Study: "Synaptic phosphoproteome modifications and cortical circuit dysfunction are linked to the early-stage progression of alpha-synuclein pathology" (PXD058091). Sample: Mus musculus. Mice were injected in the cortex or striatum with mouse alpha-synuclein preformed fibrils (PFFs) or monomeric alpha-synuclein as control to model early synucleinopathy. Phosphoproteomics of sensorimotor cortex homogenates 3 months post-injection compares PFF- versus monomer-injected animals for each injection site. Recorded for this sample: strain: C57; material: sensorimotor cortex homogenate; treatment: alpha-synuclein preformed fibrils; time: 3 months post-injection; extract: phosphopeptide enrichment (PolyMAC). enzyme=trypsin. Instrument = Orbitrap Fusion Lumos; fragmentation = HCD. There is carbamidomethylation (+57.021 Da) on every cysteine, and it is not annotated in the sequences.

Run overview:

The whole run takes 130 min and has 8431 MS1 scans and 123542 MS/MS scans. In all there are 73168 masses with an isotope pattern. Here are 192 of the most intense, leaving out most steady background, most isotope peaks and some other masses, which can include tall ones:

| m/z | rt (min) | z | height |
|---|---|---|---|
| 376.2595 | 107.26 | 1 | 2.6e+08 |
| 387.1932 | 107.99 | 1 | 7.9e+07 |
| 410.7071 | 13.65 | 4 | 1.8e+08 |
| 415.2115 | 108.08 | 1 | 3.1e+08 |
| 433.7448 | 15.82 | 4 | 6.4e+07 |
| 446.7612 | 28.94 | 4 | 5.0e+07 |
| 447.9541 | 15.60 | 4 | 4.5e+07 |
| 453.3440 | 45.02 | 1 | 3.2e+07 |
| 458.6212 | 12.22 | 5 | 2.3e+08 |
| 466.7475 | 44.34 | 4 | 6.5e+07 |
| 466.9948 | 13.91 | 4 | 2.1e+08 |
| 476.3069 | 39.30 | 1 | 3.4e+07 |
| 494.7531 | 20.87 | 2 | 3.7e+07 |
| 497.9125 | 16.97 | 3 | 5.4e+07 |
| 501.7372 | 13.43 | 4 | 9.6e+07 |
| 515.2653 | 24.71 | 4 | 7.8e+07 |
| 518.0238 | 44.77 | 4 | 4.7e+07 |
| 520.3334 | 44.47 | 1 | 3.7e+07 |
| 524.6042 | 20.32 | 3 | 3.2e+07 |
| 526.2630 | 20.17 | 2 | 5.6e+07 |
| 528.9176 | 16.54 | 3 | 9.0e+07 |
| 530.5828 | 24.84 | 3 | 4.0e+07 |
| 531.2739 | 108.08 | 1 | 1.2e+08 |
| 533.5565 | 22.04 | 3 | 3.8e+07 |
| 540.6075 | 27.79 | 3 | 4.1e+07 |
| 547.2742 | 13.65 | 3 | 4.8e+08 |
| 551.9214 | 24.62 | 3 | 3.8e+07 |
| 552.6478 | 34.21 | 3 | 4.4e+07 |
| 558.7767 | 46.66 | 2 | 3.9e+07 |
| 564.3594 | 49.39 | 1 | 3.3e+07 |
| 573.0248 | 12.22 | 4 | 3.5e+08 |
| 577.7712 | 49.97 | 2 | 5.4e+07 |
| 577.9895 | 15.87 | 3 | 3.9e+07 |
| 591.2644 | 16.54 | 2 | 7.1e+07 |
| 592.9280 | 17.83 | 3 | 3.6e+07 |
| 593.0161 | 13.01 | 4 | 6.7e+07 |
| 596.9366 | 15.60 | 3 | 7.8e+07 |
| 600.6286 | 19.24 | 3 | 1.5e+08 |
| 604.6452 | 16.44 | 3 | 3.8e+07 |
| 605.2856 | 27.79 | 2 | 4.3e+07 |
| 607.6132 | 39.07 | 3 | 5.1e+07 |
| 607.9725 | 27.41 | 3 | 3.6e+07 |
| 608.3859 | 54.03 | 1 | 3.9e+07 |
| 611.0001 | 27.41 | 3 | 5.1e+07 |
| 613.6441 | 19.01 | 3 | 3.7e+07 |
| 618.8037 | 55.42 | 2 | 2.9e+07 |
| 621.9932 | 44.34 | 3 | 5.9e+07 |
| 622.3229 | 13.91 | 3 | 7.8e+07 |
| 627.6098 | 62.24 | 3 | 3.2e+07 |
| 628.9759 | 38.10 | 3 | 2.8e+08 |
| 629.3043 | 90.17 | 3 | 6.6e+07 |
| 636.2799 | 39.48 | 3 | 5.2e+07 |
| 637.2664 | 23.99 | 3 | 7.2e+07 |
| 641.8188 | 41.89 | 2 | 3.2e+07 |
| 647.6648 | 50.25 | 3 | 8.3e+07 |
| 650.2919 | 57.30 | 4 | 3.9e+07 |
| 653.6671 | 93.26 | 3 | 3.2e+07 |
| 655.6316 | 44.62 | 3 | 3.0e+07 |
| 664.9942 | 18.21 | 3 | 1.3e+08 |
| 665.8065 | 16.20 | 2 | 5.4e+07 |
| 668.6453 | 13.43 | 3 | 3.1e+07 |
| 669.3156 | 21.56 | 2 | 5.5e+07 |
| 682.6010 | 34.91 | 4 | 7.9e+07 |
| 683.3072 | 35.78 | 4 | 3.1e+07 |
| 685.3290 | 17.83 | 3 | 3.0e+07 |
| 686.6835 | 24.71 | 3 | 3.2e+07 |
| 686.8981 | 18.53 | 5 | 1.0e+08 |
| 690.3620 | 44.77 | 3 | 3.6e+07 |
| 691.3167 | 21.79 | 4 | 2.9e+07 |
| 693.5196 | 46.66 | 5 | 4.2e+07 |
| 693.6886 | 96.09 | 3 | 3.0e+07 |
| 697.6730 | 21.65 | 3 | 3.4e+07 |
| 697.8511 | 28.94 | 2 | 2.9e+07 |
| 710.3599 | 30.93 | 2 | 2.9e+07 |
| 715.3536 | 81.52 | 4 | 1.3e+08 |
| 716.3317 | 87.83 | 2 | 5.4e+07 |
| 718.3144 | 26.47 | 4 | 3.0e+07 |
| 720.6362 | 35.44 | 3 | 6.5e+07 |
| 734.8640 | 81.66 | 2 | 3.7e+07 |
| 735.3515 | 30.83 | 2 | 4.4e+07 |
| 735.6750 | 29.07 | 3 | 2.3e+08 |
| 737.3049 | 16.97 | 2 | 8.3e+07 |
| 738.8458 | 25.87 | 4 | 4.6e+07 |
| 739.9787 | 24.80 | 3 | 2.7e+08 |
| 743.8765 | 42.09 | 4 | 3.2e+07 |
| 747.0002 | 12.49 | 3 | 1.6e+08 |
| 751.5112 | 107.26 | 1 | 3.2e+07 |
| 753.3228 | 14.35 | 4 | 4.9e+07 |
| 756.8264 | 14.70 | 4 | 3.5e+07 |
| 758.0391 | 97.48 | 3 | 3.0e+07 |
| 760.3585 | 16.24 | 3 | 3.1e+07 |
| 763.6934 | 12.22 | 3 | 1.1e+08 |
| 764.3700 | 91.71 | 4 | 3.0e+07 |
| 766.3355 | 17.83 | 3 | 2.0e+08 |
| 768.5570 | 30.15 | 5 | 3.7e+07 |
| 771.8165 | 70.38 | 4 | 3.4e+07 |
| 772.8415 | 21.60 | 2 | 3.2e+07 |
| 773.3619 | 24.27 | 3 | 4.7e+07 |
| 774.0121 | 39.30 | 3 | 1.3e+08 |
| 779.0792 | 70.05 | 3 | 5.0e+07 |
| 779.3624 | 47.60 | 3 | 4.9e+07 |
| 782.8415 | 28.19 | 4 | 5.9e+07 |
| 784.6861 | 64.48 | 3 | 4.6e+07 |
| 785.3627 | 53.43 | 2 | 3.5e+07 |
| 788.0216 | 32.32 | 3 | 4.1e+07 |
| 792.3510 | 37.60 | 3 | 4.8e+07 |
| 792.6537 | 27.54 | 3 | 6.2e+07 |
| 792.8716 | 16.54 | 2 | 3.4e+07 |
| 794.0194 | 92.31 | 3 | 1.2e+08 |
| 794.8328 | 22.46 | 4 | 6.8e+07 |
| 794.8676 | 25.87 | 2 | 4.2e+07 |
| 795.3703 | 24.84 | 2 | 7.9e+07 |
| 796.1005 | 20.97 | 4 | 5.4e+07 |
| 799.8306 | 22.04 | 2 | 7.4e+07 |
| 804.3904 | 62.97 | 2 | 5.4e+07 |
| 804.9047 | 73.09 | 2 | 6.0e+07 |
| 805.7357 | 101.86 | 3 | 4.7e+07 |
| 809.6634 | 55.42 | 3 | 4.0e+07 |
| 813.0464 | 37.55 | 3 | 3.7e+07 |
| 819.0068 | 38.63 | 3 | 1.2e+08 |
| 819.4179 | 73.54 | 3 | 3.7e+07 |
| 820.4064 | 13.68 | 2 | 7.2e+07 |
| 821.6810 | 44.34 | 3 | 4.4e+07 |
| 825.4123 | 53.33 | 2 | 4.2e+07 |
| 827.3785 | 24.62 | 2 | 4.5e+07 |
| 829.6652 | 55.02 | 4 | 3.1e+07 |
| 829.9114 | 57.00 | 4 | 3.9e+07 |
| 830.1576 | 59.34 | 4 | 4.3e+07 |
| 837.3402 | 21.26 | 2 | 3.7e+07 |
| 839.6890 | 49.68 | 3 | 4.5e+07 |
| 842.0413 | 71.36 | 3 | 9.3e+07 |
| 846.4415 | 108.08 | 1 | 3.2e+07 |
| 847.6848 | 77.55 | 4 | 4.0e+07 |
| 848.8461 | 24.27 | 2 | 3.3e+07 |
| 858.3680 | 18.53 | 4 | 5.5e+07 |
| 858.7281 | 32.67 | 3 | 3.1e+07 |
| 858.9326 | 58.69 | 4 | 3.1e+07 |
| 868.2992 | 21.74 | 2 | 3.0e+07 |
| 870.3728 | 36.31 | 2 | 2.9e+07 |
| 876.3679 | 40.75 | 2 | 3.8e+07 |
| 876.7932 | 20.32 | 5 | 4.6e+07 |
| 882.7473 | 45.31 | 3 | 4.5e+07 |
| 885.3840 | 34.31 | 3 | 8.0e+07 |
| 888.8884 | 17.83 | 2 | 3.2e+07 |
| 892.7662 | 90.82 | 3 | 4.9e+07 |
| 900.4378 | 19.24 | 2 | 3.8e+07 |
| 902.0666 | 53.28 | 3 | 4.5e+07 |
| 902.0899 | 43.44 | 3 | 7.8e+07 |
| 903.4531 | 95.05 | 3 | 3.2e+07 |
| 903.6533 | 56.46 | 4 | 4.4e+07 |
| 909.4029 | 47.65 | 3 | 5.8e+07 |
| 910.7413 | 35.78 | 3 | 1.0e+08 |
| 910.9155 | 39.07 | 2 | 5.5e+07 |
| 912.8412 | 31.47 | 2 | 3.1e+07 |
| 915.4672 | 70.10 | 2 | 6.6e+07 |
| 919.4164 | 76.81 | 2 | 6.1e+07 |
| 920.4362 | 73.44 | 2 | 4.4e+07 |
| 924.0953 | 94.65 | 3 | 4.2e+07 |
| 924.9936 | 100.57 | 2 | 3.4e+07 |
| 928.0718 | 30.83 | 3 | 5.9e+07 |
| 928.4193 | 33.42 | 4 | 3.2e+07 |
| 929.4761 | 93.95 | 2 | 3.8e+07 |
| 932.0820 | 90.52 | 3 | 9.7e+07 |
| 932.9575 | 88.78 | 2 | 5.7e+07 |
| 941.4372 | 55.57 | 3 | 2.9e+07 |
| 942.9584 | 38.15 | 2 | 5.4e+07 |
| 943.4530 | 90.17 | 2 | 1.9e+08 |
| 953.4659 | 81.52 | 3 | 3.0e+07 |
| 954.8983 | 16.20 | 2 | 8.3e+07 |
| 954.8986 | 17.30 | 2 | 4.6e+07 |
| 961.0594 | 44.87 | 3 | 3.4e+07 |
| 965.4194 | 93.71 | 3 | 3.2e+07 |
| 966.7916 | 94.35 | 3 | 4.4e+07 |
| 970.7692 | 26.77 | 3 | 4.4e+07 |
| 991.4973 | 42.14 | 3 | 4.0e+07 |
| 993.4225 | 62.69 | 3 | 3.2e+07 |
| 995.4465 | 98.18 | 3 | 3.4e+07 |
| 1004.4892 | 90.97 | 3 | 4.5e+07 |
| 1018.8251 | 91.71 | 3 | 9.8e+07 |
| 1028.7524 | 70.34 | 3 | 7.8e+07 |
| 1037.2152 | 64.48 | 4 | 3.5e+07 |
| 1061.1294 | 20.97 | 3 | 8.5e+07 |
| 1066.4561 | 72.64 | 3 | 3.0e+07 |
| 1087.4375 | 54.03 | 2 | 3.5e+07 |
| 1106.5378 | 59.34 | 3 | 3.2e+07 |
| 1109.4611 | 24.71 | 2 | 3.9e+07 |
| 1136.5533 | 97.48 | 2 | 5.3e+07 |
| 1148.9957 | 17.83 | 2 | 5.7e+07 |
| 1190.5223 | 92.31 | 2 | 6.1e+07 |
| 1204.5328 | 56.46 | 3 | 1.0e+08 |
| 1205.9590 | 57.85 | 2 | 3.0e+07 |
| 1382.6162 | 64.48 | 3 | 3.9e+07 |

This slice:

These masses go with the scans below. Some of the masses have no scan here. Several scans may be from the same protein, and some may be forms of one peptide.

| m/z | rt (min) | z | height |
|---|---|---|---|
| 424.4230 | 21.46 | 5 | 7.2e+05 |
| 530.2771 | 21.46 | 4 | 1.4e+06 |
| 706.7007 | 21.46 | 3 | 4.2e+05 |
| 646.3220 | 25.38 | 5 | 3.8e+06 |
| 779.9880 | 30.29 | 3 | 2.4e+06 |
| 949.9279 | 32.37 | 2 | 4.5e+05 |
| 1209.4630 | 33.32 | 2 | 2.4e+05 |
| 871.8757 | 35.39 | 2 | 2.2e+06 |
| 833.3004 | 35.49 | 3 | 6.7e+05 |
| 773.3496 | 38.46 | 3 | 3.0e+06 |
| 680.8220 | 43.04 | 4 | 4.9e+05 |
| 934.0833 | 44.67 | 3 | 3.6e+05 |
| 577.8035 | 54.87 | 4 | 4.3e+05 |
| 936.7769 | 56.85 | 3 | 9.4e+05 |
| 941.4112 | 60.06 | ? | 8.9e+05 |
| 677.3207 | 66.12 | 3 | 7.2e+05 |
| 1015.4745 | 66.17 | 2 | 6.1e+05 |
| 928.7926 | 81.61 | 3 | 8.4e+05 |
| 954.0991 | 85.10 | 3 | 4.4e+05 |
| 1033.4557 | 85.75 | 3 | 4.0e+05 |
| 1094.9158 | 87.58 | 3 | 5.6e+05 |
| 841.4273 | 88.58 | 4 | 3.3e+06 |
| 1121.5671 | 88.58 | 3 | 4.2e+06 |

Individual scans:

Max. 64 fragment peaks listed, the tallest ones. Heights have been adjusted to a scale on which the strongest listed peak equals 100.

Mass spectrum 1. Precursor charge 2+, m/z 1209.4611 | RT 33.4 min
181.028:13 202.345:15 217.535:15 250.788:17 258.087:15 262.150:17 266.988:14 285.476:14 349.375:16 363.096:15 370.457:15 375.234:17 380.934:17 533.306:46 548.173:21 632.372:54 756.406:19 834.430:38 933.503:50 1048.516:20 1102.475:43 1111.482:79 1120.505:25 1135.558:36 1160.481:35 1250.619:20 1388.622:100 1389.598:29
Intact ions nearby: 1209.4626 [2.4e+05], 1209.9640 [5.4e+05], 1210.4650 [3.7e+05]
Shortlist:
1) SCDNASAKS[+79.9663]S[+79.9663]DSDVSDVSAISR (confidence 0.40)
2) SCDNAS[+79.9663]AKS[+79.9663]SDSDVSDVSAISR (confidence 0.30)
3) SCDNAS[+79.9663]AKSS[+79.9663]DSDVSDVSAISR (confidence 0.15)
These differ only in where the modification sits.
Assigned peaks (top candidate): y2+ = 262.150 | y3+ = 375.234 | y5+ = 533.306 | y6+ = 632.372 | y8+ = 834.430 | y9+ = 933.503 | y10+ = 1048.516 | y11+ = 1135.558 | b3+ = 363.096 | b5+ = 548.173 | prec-H3PO4++ = 1160.481

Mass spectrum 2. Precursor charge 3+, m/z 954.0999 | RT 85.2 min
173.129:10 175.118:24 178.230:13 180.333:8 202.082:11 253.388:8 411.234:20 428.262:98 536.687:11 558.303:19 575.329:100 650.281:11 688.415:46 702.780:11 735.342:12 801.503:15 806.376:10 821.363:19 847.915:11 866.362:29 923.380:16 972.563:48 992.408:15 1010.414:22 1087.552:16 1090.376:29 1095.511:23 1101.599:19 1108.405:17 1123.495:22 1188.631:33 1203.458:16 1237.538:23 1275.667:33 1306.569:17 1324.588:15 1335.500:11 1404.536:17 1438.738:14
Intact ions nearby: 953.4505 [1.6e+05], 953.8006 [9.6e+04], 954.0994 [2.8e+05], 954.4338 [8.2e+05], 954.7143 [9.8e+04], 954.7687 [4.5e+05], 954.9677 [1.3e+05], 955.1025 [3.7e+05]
Shortlist:
1) [-17.0265]-QPSRES[+79.9663]TDGSINSYSSEGNLIFPGVR (confidence 0.45)
2) [-17.0265]-QPS[+79.9663]RESTDGSINSYSSEGNLIFPGVR (confidence 0.45)
3) [-17.0265]-QPSREST[+79.9663]DGSINSYSSEGNLIFPGVR (confidence 0.10)
These differ only in where the modification sits.
Assigned peaks (top candidate): y1+ = 175.118 | y4+ = 428.262 | y5+ = 575.329 | y6+ = 688.415 | y7+ = 801.503 | y9+ = 972.563 | y10+ = 1101.599 | y11+ = 1188.631 | y12+ = 1275.667 | y13+ = 1438.738 | b10+ = 1108.405 | b12+ = 1335.500 | y4-NH3+ = 411.234 | y5-NH3+ = 558.303 | b6-H3PO4+ = 650.281 | b8-H3PO4+ = 866.362 | b9-H3PO4+ = 923.380 | b10-H3PO4+ = 1010.414 | b10-H2O+ = 1090.376 | b11-H3PO4+ = 1123.495 | b11-H2O+ = 1203.458 | b12-H3PO4+ = 1237.538 | b13-H3PO4+ = 1324.588 | b13-H2O+ = 1404.536 | b13-H2O++ = 702.780 | int(NS) = 202.082

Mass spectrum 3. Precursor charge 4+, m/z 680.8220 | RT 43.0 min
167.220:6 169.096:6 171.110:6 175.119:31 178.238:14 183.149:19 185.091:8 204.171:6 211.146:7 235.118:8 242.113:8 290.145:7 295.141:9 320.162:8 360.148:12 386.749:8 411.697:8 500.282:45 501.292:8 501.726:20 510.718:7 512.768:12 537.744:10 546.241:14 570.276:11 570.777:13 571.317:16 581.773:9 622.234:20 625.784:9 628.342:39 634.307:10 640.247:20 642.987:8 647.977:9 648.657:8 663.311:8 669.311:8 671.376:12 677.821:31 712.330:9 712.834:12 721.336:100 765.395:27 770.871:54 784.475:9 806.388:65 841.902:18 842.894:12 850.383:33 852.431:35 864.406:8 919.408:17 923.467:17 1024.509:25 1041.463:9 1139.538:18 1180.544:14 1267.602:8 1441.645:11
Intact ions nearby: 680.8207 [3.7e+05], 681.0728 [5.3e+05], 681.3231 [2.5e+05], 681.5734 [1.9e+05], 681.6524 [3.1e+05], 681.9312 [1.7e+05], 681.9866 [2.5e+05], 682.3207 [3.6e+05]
Shortlist:
1) SRS[+79.9663]QTPLSTAAVSSQDTASHGAPLDR (confidence 0.65)
2) S[+79.9663]RSQTPLSTAAVSSQDTASHGAPLDR (confidence 0.20)
3) SRSQT[+79.9663]PLSTAAVSSQDTASHGAPLDR (confidence 0.10)
These differ only in where the modification sits.
Assigned peaks (top candidate): y1+ = 175.119 | y2+ = 290.145 | y4+ = 500.282 | y5+ = 571.317 | y6+ = 628.342 | y7+ = 765.395 | y8+ = 852.431 | y9+ = 923.467 | y10+ = 1024.509 | y10++ = 512.768 | y11+ = 1139.538 | y11++ = 570.276 | y12+ = 1267.602 | y12++ = 634.307 | y13++ = 677.821 | y14+ = 1441.645 | y14++ = 721.336 | y15++ = 770.871 | y16++ = 806.388 | y17++ = 841.902 | b5+ = 640.247 | b7+ = 850.383 | b11+ = 1180.544 | y12-NH3++ = 625.784 | y13-NH3++ = 669.311 | y14-H2O++ = 712.330 | b5-H2O+ = 622.234 | b6-H3PO4++ = 320.162 | b6-H2O++ = 360.148 | b8-H2O+ = 919.408 | b10-H2O++ = 546.241 | b11-H2O++ = 581.773 | int(AP) = 169.096 | int(PL-CO) = 183.149 | int(PL) = 211.146 | y11++ isotope = 570.777 | y14-H2O++ isotope = 712.834

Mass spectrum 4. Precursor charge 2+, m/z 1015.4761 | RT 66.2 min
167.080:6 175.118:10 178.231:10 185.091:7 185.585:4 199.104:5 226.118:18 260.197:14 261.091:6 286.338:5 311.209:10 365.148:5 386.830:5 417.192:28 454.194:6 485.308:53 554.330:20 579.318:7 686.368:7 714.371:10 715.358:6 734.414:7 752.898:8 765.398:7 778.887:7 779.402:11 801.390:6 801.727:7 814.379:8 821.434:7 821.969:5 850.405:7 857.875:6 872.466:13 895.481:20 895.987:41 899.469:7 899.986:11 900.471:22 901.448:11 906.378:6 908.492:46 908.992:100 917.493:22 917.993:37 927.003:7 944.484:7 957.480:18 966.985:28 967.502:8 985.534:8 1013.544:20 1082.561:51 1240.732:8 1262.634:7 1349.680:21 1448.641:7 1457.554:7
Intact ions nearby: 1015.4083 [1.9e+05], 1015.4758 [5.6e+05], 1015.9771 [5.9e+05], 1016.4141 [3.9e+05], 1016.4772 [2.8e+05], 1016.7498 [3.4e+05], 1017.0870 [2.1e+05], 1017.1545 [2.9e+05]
Shortlist:
1) MERPSISVIS[+79.9663]PTS[+79.9663]PGALK (confidence 0.95)
Assigned peaks: y2+ = 260.197 | y5+ = 485.308 | y8+ = 850.405 | b2+ = 261.091 | b3+ = 417.192 | b7+ = 801.390 | b9+ = 1013.544 | y6-H3PO4+ = 554.330 | b10-H3PO4+ = 1082.561 | int(PGA) = 226.118

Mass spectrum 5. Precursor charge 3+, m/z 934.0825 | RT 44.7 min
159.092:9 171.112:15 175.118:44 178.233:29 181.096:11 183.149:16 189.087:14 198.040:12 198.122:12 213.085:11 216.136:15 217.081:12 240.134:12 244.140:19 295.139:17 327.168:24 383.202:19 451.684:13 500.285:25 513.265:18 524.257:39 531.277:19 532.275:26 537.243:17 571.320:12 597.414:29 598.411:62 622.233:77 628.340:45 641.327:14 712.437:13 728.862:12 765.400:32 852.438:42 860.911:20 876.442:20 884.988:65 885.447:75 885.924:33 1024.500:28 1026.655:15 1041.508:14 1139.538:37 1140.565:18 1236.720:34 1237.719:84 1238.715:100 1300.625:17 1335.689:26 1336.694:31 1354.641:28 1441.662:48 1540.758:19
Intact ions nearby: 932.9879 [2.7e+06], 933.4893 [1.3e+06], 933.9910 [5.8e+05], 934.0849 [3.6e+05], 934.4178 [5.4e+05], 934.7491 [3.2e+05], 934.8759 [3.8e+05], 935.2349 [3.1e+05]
Shortlist:
1) SRS[+79.9663]QT[+79.9663]PLSTAAVSSQDTASHGAPLDR (confidence 0.70)
2) S[+79.9663]RSQT[+79.9663]PLSTAAVSSQDTASHGAPLDR (confidence 0.10)
3) other (confidence 0.20)
These differ only in where the modification sits.
Assigned peaks (top candidate): y1+ = 175.118 | y4+ = 500.285 | y5+ = 571.320 | y6+ = 628.340 | y7+ = 765.400 | y7++ = 383.202 | y8+ = 852.438 | y10+ = 1024.500 | y11+ = 1139.538 | y13+ = 1354.641 | y14+ = 1441.662 | y15+ = 1540.758 | b2+ = 244.140 | b5-H3PO4+ = 622.233

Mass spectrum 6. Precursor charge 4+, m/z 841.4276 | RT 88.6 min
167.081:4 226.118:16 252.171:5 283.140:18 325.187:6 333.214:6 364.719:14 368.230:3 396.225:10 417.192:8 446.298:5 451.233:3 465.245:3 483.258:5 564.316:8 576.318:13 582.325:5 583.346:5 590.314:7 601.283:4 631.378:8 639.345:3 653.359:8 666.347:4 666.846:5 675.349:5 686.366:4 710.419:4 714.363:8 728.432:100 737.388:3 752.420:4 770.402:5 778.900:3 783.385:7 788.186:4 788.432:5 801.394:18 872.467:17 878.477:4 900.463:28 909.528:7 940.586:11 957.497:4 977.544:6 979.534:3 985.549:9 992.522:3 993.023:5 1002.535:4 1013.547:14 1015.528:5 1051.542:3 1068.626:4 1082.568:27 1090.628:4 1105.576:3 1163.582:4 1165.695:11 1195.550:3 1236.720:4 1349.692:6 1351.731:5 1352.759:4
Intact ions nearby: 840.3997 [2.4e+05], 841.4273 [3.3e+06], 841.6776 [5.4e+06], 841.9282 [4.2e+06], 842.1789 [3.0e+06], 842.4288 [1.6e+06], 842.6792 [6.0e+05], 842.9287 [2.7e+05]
Compared with scan 4, this peptide measures about 1332.74 Da heavier. Shared peaks include that scan's b3+, b7+ and b9+.
Shortlist:
1) MERPSISVIS[+79.9663]PTS[+79.9663]PGALKDAPQVLPGQLSVK (confidence 0.95)
Assigned peaks: y3+ = 333.214 | y4+ = 446.298 | y6+ = 631.378 | y7+ = 728.432 | y7++ = 364.719 | y9+ = 940.586 | y11+ = 1165.695 | y11++ = 583.346 | y18++ = 909.528 | y19++ = 993.023 | b3+ = 417.192 | b5+ = 601.283 | b6+ = 714.363 | b7+ = 801.394 | b8+ = 900.463 | b9+ = 1013.547 | y7-H2O+ = 710.419 | b7-H2O+ = 783.385 | b10-H3PO4+ = 1082.568 | b11-H3PO4++ = 590.314 | a6+ = 686.366 | a8+ = 872.467 | a9+ = 985.549 | int(PQ) = 226.118 | int(PGQ) = 283.140 | int(PQV) = 325.187 | int(APQV) = 396.225 | int(PGQLS) = 483.258 | int(PGALKD) = 582.325

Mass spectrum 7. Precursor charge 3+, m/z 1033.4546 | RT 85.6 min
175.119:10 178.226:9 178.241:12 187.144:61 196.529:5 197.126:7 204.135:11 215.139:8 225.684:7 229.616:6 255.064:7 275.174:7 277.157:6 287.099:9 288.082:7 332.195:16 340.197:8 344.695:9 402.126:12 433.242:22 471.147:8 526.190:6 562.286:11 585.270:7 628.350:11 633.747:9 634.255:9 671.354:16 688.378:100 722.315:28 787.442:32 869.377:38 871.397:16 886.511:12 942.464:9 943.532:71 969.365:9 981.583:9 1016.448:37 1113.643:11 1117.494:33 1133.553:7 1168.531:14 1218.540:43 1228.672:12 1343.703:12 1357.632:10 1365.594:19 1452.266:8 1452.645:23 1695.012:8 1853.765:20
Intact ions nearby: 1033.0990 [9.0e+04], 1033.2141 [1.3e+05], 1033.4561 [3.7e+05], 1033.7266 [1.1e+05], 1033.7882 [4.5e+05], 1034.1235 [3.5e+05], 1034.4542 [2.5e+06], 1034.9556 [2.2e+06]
Shortlist:
1) S[+79.9663]QRISDSDIS[+79.9663]DYEVDDGIGVVPPVGYR (confidence 0.30)
2) SQRIS[+79.9663]DSDIS[+79.9663]DYEVDDGIGVVPPVGYR (confidence 0.25)
3) SQRISDS[+79.9663]DIS[+79.9663]DYEVDDGIGVVPPVGYR (confidence 0.15)
4) S[+79.9663]QRISDSDISDY[+79.9663]EVDDGIGVVPPVGYR (confidence 0.05)
5) other (confidence 0.25)
These differ only in where the modification sits.
Assigned peaks (top candidate): y1+ = 175.119 | y6+ = 688.378 | y6++ = 344.695 | y7+ = 787.442 | y8+ = 886.511 | y9+ = 943.532 | y11+ = 1113.643 | y12+ = 1228.672 | y13+ = 1343.703 | b8+ = 969.365 | y6-NH3+ = 671.354 | y23-H3PO4++ = 1218.540 | b8-H3PO4+ = 871.397 | b11-H3PO4++ = 633.747 | int(VP) = 197.126 | int(DDG) = 288.082

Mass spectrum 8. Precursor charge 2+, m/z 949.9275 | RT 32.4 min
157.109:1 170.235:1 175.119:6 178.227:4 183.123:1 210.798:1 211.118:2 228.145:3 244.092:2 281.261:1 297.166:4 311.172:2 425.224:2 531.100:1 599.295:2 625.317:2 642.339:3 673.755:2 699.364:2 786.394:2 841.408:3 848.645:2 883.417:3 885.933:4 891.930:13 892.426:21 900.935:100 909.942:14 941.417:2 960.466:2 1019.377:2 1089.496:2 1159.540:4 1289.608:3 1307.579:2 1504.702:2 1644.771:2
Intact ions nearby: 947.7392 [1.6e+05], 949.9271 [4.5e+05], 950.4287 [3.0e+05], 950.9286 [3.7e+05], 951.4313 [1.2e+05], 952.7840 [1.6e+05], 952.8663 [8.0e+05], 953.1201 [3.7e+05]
Shortlist:
1) RAS[+79.9663]QSSLESSSGPPCIR (confidence 0.99)
Assigned peaks: y1+ = 175.119 | y5+ = 642.339 | y6+ = 699.364 | y7+ = 786.394 | y9+ = 960.466 | y10+ = 1089.496 | y12+ = 1289.608 | y14+ = 1504.702 | b2+ = 228.145 | y1-H2O+ = 157.109 | y5-NH3+ = 625.317 | y16-H3PO4+ = 1644.771 | b2-NH3+ = 211.118 | b3-H3PO4+ = 297.166 | b4-H3PO4+ = 425.224 | b6-H3PO4+ = 599.295 | b8-H3PO4+ = 841.408 | b12-H3PO4+ = 1159.540 | prec-H3PO4++ = 900.935 | prec-NH3++ = 941.417

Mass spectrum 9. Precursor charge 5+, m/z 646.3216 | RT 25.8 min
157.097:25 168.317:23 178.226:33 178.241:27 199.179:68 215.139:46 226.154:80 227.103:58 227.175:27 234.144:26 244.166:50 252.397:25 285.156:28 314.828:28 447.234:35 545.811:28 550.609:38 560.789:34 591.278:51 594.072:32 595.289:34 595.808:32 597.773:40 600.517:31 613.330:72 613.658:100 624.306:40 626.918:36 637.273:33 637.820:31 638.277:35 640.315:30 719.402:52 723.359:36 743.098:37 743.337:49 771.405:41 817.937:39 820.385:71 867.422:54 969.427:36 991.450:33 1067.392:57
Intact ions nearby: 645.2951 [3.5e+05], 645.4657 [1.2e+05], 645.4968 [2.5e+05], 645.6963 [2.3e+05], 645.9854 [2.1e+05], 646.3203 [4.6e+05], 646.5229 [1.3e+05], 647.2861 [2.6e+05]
Shortlist: no peptide assigned

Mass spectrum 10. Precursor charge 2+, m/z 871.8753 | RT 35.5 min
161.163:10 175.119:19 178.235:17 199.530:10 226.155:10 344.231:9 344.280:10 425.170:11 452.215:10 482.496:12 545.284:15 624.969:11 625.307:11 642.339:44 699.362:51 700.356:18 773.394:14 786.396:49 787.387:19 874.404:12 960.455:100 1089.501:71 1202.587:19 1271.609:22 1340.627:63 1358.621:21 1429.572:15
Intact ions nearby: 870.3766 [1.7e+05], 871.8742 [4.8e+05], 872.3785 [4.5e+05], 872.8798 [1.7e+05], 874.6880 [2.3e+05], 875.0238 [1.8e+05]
Relative to scan 8, the neutral mass is about 156.10 Da lighter. Shared peaks include that scan's y1+, y5+, y6+, y7+, y9+ and y10+.
Shortlist:
1) ASQSS[+79.9663]LESSSGPPCIR (confidence 0.75)
2) ASQS[+79.9663]SLESSSGPPCIR (confidence 0.20)
These differ only in where the modification sits.
Assigned peaks (top candidate): y1+ = 175.119 | y4+ = 545.284 | y5+ = 642.339 | y6+ = 699.362 | y7+ = 786.396 | y9+ = 960.455 | y10+ = 1089.501 | y11+ = 1202.587 | y5-NH3+ = 625.307 | y12-H3PO4+ = 1271.609 | y13-H3PO4+ = 1358.621

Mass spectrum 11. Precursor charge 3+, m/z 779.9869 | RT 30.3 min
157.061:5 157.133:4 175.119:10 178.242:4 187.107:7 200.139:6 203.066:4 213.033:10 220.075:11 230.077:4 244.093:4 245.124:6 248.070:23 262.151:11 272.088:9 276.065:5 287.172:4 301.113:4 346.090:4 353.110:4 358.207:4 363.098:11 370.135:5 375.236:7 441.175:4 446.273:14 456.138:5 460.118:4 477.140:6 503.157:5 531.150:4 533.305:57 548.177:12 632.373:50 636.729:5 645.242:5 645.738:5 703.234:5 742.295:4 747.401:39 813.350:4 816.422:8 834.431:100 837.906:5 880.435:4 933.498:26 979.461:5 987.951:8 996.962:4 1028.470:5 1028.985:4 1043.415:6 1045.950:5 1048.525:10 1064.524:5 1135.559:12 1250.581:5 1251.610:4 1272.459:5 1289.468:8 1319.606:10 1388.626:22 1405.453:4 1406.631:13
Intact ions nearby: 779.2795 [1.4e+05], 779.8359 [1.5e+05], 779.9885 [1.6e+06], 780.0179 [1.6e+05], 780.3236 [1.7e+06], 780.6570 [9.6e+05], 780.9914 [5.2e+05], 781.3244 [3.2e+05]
Shortlist:
1) SCDNASAKSS[+79.9663]DSDVSDVSAISR (confidence 0.75)
2) SCDNASAKS[+79.9663]SDSDVSDVSAISR (confidence 0.20)
These differ only in where the modification sits.
Assigned peaks (top candidate): y1+ = 175.119 | y2+ = 262.151 | y3+ = 375.236 | y4+ = 446.273 | y5+ = 533.305 | y6+ = 632.373 | y7+ = 747.401 | y8+ = 834.431 | y9+ = 933.498 | y10+ = 1048.525 | y11+ = 1135.559 | y12+ = 1250.581 | y20++ = 1045.950 | b2+ = 248.070 | b3+ = 363.098 | b4+ = 477.140 | b5+ = 548.177 | b13+ = 1405.453 | b13++ = 703.234 | y2-NH3+ = 245.124 | y3-NH3+ = 358.207 | y8-H2O+ = 816.422 | y13-H3PO4+ = 1319.606 | y14-H3PO4+ = 1406.631 | y20-H3PO4++ = 996.962 | b4-NH3+ = 460.118 | b5-NH3+ = 531.150 | a2+ = 220.075 | int(VS) = 187.107 | int(AK) = 200.139 | int(DS) = 203.066 | int(DN) = 230.077 | int(CD) = 276.065 | int(SAK) = 287.172 | int(DNA) = 301.113

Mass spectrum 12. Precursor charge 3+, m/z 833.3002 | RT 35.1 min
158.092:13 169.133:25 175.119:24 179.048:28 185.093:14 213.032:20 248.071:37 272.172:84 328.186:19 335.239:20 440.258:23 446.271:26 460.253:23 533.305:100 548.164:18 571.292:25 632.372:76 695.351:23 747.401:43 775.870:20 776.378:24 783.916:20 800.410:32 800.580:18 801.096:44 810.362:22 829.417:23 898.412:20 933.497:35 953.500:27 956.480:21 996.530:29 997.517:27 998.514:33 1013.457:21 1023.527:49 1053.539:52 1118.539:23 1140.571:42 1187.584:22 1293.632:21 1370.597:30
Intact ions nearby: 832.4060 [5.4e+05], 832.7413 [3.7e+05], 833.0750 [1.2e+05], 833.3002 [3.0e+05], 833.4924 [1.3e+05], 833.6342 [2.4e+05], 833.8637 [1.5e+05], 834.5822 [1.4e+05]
Shortlist:
1) SCDNAS[+79.9663]AKS[+79.9663]S[+79.9663]DSDVSDVSAISR (confidence 0.25)
2) SCDNAS[+79.9663]AKS[+79.9663]SDS[+79.9663]DVSDVSAISR (confidence 0.20)
3) SCDNAS[+79.9663]AKSS[+79.9663]DS[+79.9663]DVSDVSAISR (confidence 0.20)
4) SCDNASAKS[+79.9663]S[+79.9663]DS[+79.9663]DVSDVSAISR (confidence 0.10)
5) other (confidence 0.25)
These differ only in where the modification sits.
Assigned peaks (top candidate): y1+ = 175.119 | y4+ = 446.271 | y5+ = 533.305 | y6+ = 632.372 | y7+ = 747.401 | y9+ = 933.497 | b2+ = 248.071 | y1-NH3+ = 158.092 | y11-NH3+ = 1118.539

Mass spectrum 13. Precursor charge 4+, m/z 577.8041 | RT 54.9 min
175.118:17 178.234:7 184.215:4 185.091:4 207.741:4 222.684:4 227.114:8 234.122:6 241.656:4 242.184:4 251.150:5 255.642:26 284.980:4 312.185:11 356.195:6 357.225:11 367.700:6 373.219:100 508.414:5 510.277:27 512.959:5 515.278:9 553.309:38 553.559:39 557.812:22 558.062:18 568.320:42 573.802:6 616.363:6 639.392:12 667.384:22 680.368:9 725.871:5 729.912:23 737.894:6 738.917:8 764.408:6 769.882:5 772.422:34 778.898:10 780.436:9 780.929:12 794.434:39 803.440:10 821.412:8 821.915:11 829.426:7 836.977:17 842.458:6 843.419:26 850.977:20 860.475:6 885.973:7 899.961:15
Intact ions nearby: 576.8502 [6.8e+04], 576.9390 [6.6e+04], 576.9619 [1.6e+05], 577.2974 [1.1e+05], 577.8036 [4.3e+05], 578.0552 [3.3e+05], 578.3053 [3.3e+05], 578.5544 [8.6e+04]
Shortlist:
1) SRLPNVPLQRS[+79.9663]LDEIHPTR (confidence 0.90)
Assigned peaks: y1+ = 175.118 | y3+ = 373.219 | y4+ = 510.277 | y4++ = 255.642 | y5++ = 312.185 | y13++ = 821.412 | b3+ = 357.225 | b5+ = 568.320 | b6+ = 667.384 | b13++ = 778.898 | b14++ = 843.419 | b15++ = 899.961 | y3-NH3+ = 356.195 | y6-H2O++ = 367.700 | y13-H3PO4++ = 772.422 | b2-NH3+ = 227.114 | b13-H3PO4++ = 729.912 | b14-H3PO4++ = 794.434 | b15-H3PO4++ = 850.977 | a6+ = 639.392 | prec-H3PO4++++ = 553.309 | int(IH) = 251.150 | prec-H3PO4++++ isotope = 553.559 | y13++ isotope = 821.915

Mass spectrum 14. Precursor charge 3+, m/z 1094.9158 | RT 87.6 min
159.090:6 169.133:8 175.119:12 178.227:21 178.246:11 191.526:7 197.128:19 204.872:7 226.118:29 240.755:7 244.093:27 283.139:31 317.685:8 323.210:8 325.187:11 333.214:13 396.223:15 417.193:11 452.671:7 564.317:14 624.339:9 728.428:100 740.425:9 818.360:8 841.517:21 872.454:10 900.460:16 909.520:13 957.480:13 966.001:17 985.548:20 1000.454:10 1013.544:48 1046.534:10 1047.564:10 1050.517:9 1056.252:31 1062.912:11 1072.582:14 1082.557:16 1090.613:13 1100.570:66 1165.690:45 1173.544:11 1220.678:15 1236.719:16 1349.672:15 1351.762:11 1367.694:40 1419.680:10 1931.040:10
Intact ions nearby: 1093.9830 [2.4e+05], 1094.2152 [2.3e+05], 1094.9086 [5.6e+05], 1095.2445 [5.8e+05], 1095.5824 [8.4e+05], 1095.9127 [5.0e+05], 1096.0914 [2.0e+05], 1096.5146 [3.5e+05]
Against scan 6, the neutral mass is about 79.96 Da lighter. The peaks in common include scan 6's b3+, b8+, b9+, y3+, y7+, y11+ and y18++.
Shortlist:
1) MERPSISVISPTS[+79.9663]PGALKDAPQVLPGQLSVK (confidence 0.80)
2) MERPSISVISPT[+79.9663]SPGALKDAPQVLPGQLSVK (confidence 0.05)
These differ only in where the modification sits.
Assigned peaks (top candidate): y3+ = 333.214 | y7+ = 728.428 | y8+ = 841.517 | y11+ = 1165.690 | y12+ = 1236.719 | y13+ = 1351.762 | y14++ = 740.425 | y18++ = 909.520 | b3+ = 417.193 | b8+ = 900.460 | b9+ = 1013.544 | b10+ = 1100.570 | b10-H2O+ = 1082.557 | b13-H3PO4+ = 1367.694 | b18-H2O++ = 957.480 | b20-H2O++ = 1050.517 | a9+ = 985.548 | a10+ = 1072.582 | int(PQ) = 226.118 | int(PGQ) = 283.139 | int(PQV) = 325.187 | int(APQV) = 396.223

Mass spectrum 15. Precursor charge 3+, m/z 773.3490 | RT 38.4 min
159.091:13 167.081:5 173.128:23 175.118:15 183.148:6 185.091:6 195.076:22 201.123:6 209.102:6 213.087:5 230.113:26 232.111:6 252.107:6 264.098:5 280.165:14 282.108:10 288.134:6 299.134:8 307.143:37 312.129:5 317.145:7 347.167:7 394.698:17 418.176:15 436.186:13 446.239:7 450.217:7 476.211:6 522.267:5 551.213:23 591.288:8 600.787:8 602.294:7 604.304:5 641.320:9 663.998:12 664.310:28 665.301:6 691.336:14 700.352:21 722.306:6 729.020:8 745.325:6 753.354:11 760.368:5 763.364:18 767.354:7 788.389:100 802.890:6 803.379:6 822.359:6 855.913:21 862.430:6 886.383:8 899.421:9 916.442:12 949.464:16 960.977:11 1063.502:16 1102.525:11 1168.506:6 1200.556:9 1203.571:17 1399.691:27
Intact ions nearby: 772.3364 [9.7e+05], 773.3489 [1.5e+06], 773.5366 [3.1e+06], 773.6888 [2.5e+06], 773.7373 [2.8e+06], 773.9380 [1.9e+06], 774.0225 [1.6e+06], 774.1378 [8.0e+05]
Shortlist:
1) ETS[+79.9663]PISSHPVTWQPSKEGDR (confidence 0.75)
2) ET[+79.9663]SPISSHPVTWQPSKEGDR (confidence 0.15)
These differ only in where the modification sits.
Assigned peaks (top candidate): y1+ = 175.118 | y3+ = 347.167 | y4+ = 476.211 | y5+ = 604.304 | y6+ = 691.336 | y7+ = 788.389 | y7++ = 394.698 | y8+ = 916.442 | y9+ = 1102.525 | y10+ = 1203.571 | y10++ = 602.294 | y12+ = 1399.691 | y12++ = 700.352 | y15++ = 855.913 | y17++ = 960.977 | y8-NH3+ = 899.421 | y8-NH3++ = 450.217 | y13-NH3++ = 760.368 | b2-H2O+ = 213.087 | prec-H2O+++ = 767.354 | int(PS-H2O) = 167.081 | int(IS-CO) = 173.128 | int(PS) = 185.091 | int(IS) = 201.123 | int(TW) = 288.134 | int(SSH) = 312.129 | int(PISSH) = 522.267 | Imm-W = 159.091

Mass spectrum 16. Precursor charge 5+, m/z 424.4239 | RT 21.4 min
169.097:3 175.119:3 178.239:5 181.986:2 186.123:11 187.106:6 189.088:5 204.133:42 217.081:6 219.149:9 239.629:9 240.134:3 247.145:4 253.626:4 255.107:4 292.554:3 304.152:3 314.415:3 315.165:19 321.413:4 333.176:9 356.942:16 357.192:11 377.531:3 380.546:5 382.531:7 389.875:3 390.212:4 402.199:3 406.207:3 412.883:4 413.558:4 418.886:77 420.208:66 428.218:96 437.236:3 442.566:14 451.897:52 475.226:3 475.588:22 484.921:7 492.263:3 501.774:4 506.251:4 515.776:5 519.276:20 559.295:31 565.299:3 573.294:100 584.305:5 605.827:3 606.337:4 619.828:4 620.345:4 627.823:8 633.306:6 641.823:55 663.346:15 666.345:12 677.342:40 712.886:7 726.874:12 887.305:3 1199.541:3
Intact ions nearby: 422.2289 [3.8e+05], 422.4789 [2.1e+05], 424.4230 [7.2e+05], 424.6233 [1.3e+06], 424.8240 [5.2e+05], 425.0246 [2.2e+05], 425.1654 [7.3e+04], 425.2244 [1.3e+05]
Shortlist:
1) DRPHEGTRPVHAVFVSEGK (confidence 0.99)
Assigned peaks: y2+ = 204.133 | y3+ = 333.176 | y4+ = 420.208 | y5+ = 519.276 | y6+ = 666.345 | b4+ = 506.251 | b4++ = 253.626 | b10++ = 573.294 | b10+++ = 382.531 | b11++ = 641.823 | b11+++ = 428.218 | b12++ = 677.342 | b12+++ = 451.897 | b13++ = 726.874 | b13+++ = 484.921 | y2-H2O+ = 186.123 | y2-NH3+ = 187.106 | y3-H2O+ = 315.165 | y4-H2O+ = 402.199 | b2-NH3+ = 255.107 | b11-NH3++ = 633.306 | int(SE-CO) = 189.088 | int(SE) = 217.081 | int(VF-CO) = 219.149 | int(VF) = 247.145

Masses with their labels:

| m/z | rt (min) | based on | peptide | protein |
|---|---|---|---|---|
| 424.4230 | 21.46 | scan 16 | DRPHEGTRPVHAVFVSEGK | Coro1a |
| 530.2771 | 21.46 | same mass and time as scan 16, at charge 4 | DRPHEGTRPVHAVFVSEGK | Coro1a |
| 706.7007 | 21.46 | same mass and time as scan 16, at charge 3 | DRPHEGTRPVHAVFVSEGK | Coro1a |
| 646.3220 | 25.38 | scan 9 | unknown | - |
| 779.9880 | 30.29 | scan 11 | SCDNASAKSS[+79.9663]DSDVSDVSAISR (site uncertain) | Rims1 |
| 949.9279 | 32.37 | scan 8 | RAS[+79.9663]QSSLESSSGPPCIR | Rims1 |
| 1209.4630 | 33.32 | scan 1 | SCDNASAKS[+79.9663]S[+79.9663]DSDVSDVSAISR (site uncertain) | Rims1 |
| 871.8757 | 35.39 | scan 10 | ASQSS[+79.9663]LESSSGPPCIR (site uncertain) | Rims1 |
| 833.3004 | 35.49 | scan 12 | SCDNAS[+79.9663]AKS[+79.9663]S[+79.9663]DSDVSDVSAISR (only a guess) | Rims1, if the peptide is right |
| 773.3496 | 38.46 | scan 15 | ETS[+79.9663]PISSHPVTWQPSKEGDR (site uncertain) | Rims1 |
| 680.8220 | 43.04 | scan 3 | SRS[+79.9663]QTPLSTAAVSSQDTASHGAPLDR (site uncertain) | Rims1 |
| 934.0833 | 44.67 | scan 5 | SRS[+79.9663]QT[+79.9663]PLSTAAVSSQDTASHGAPLDR (uncertain) | Rims1, if the peptide is right |
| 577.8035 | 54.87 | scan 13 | SRLPNVPLQRS[+79.9663]LDEIHPTR | Rims1 |
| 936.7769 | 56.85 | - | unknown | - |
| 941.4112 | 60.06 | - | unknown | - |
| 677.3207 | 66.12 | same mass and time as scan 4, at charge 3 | MERPSISVIS[+79.9663]PTS[+79.9663]PGALK | Rims1 |
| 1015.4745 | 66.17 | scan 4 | MERPSISVIS[+79.9663]PTS[+79.9663]PGALK | Rims1 |
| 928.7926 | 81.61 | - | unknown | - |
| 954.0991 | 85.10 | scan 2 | [-17.0265]-QPSRES[+79.9663]TDGSINSYSSEGNLIFPGVR (site uncertain) | Rims1 |
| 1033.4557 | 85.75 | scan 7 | S[+79.9663]QRISDSDIS[+79.9663]DYEVDDGIGVVPPVGYR (only a guess) | Rims1, if the peptide is right |
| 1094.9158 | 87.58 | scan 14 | MERPSISVISPTS[+79.9663]PGALKDAPQVLPGQLSVK (site uncertain) | Rims1 |
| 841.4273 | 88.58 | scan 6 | MERPSISVIS[+79.9663]PTS[+79.9663]PGALKDAPQVLPGQLSVK | Rims1 |
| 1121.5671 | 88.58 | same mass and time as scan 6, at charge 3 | MERPSISVIS[+79.9663]PTS[+79.9663]PGALKDAPQVLPGQLSVK | Rims1 |

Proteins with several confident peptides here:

- Scans 1, 2, 3, 4, 6, 8, 10, 11, 13, 14 and 15: 9 peptides of Regulating synaptic membrane exocytosis protein 1 (Rims1, Q99NE5). These scans cover residues 239-264, 411-430, 554-584, 802-820, 1102-1123, 1255-1280 and 1446-1462 of its 1463 residues. Scans 5, 7 and 12 may belong here too.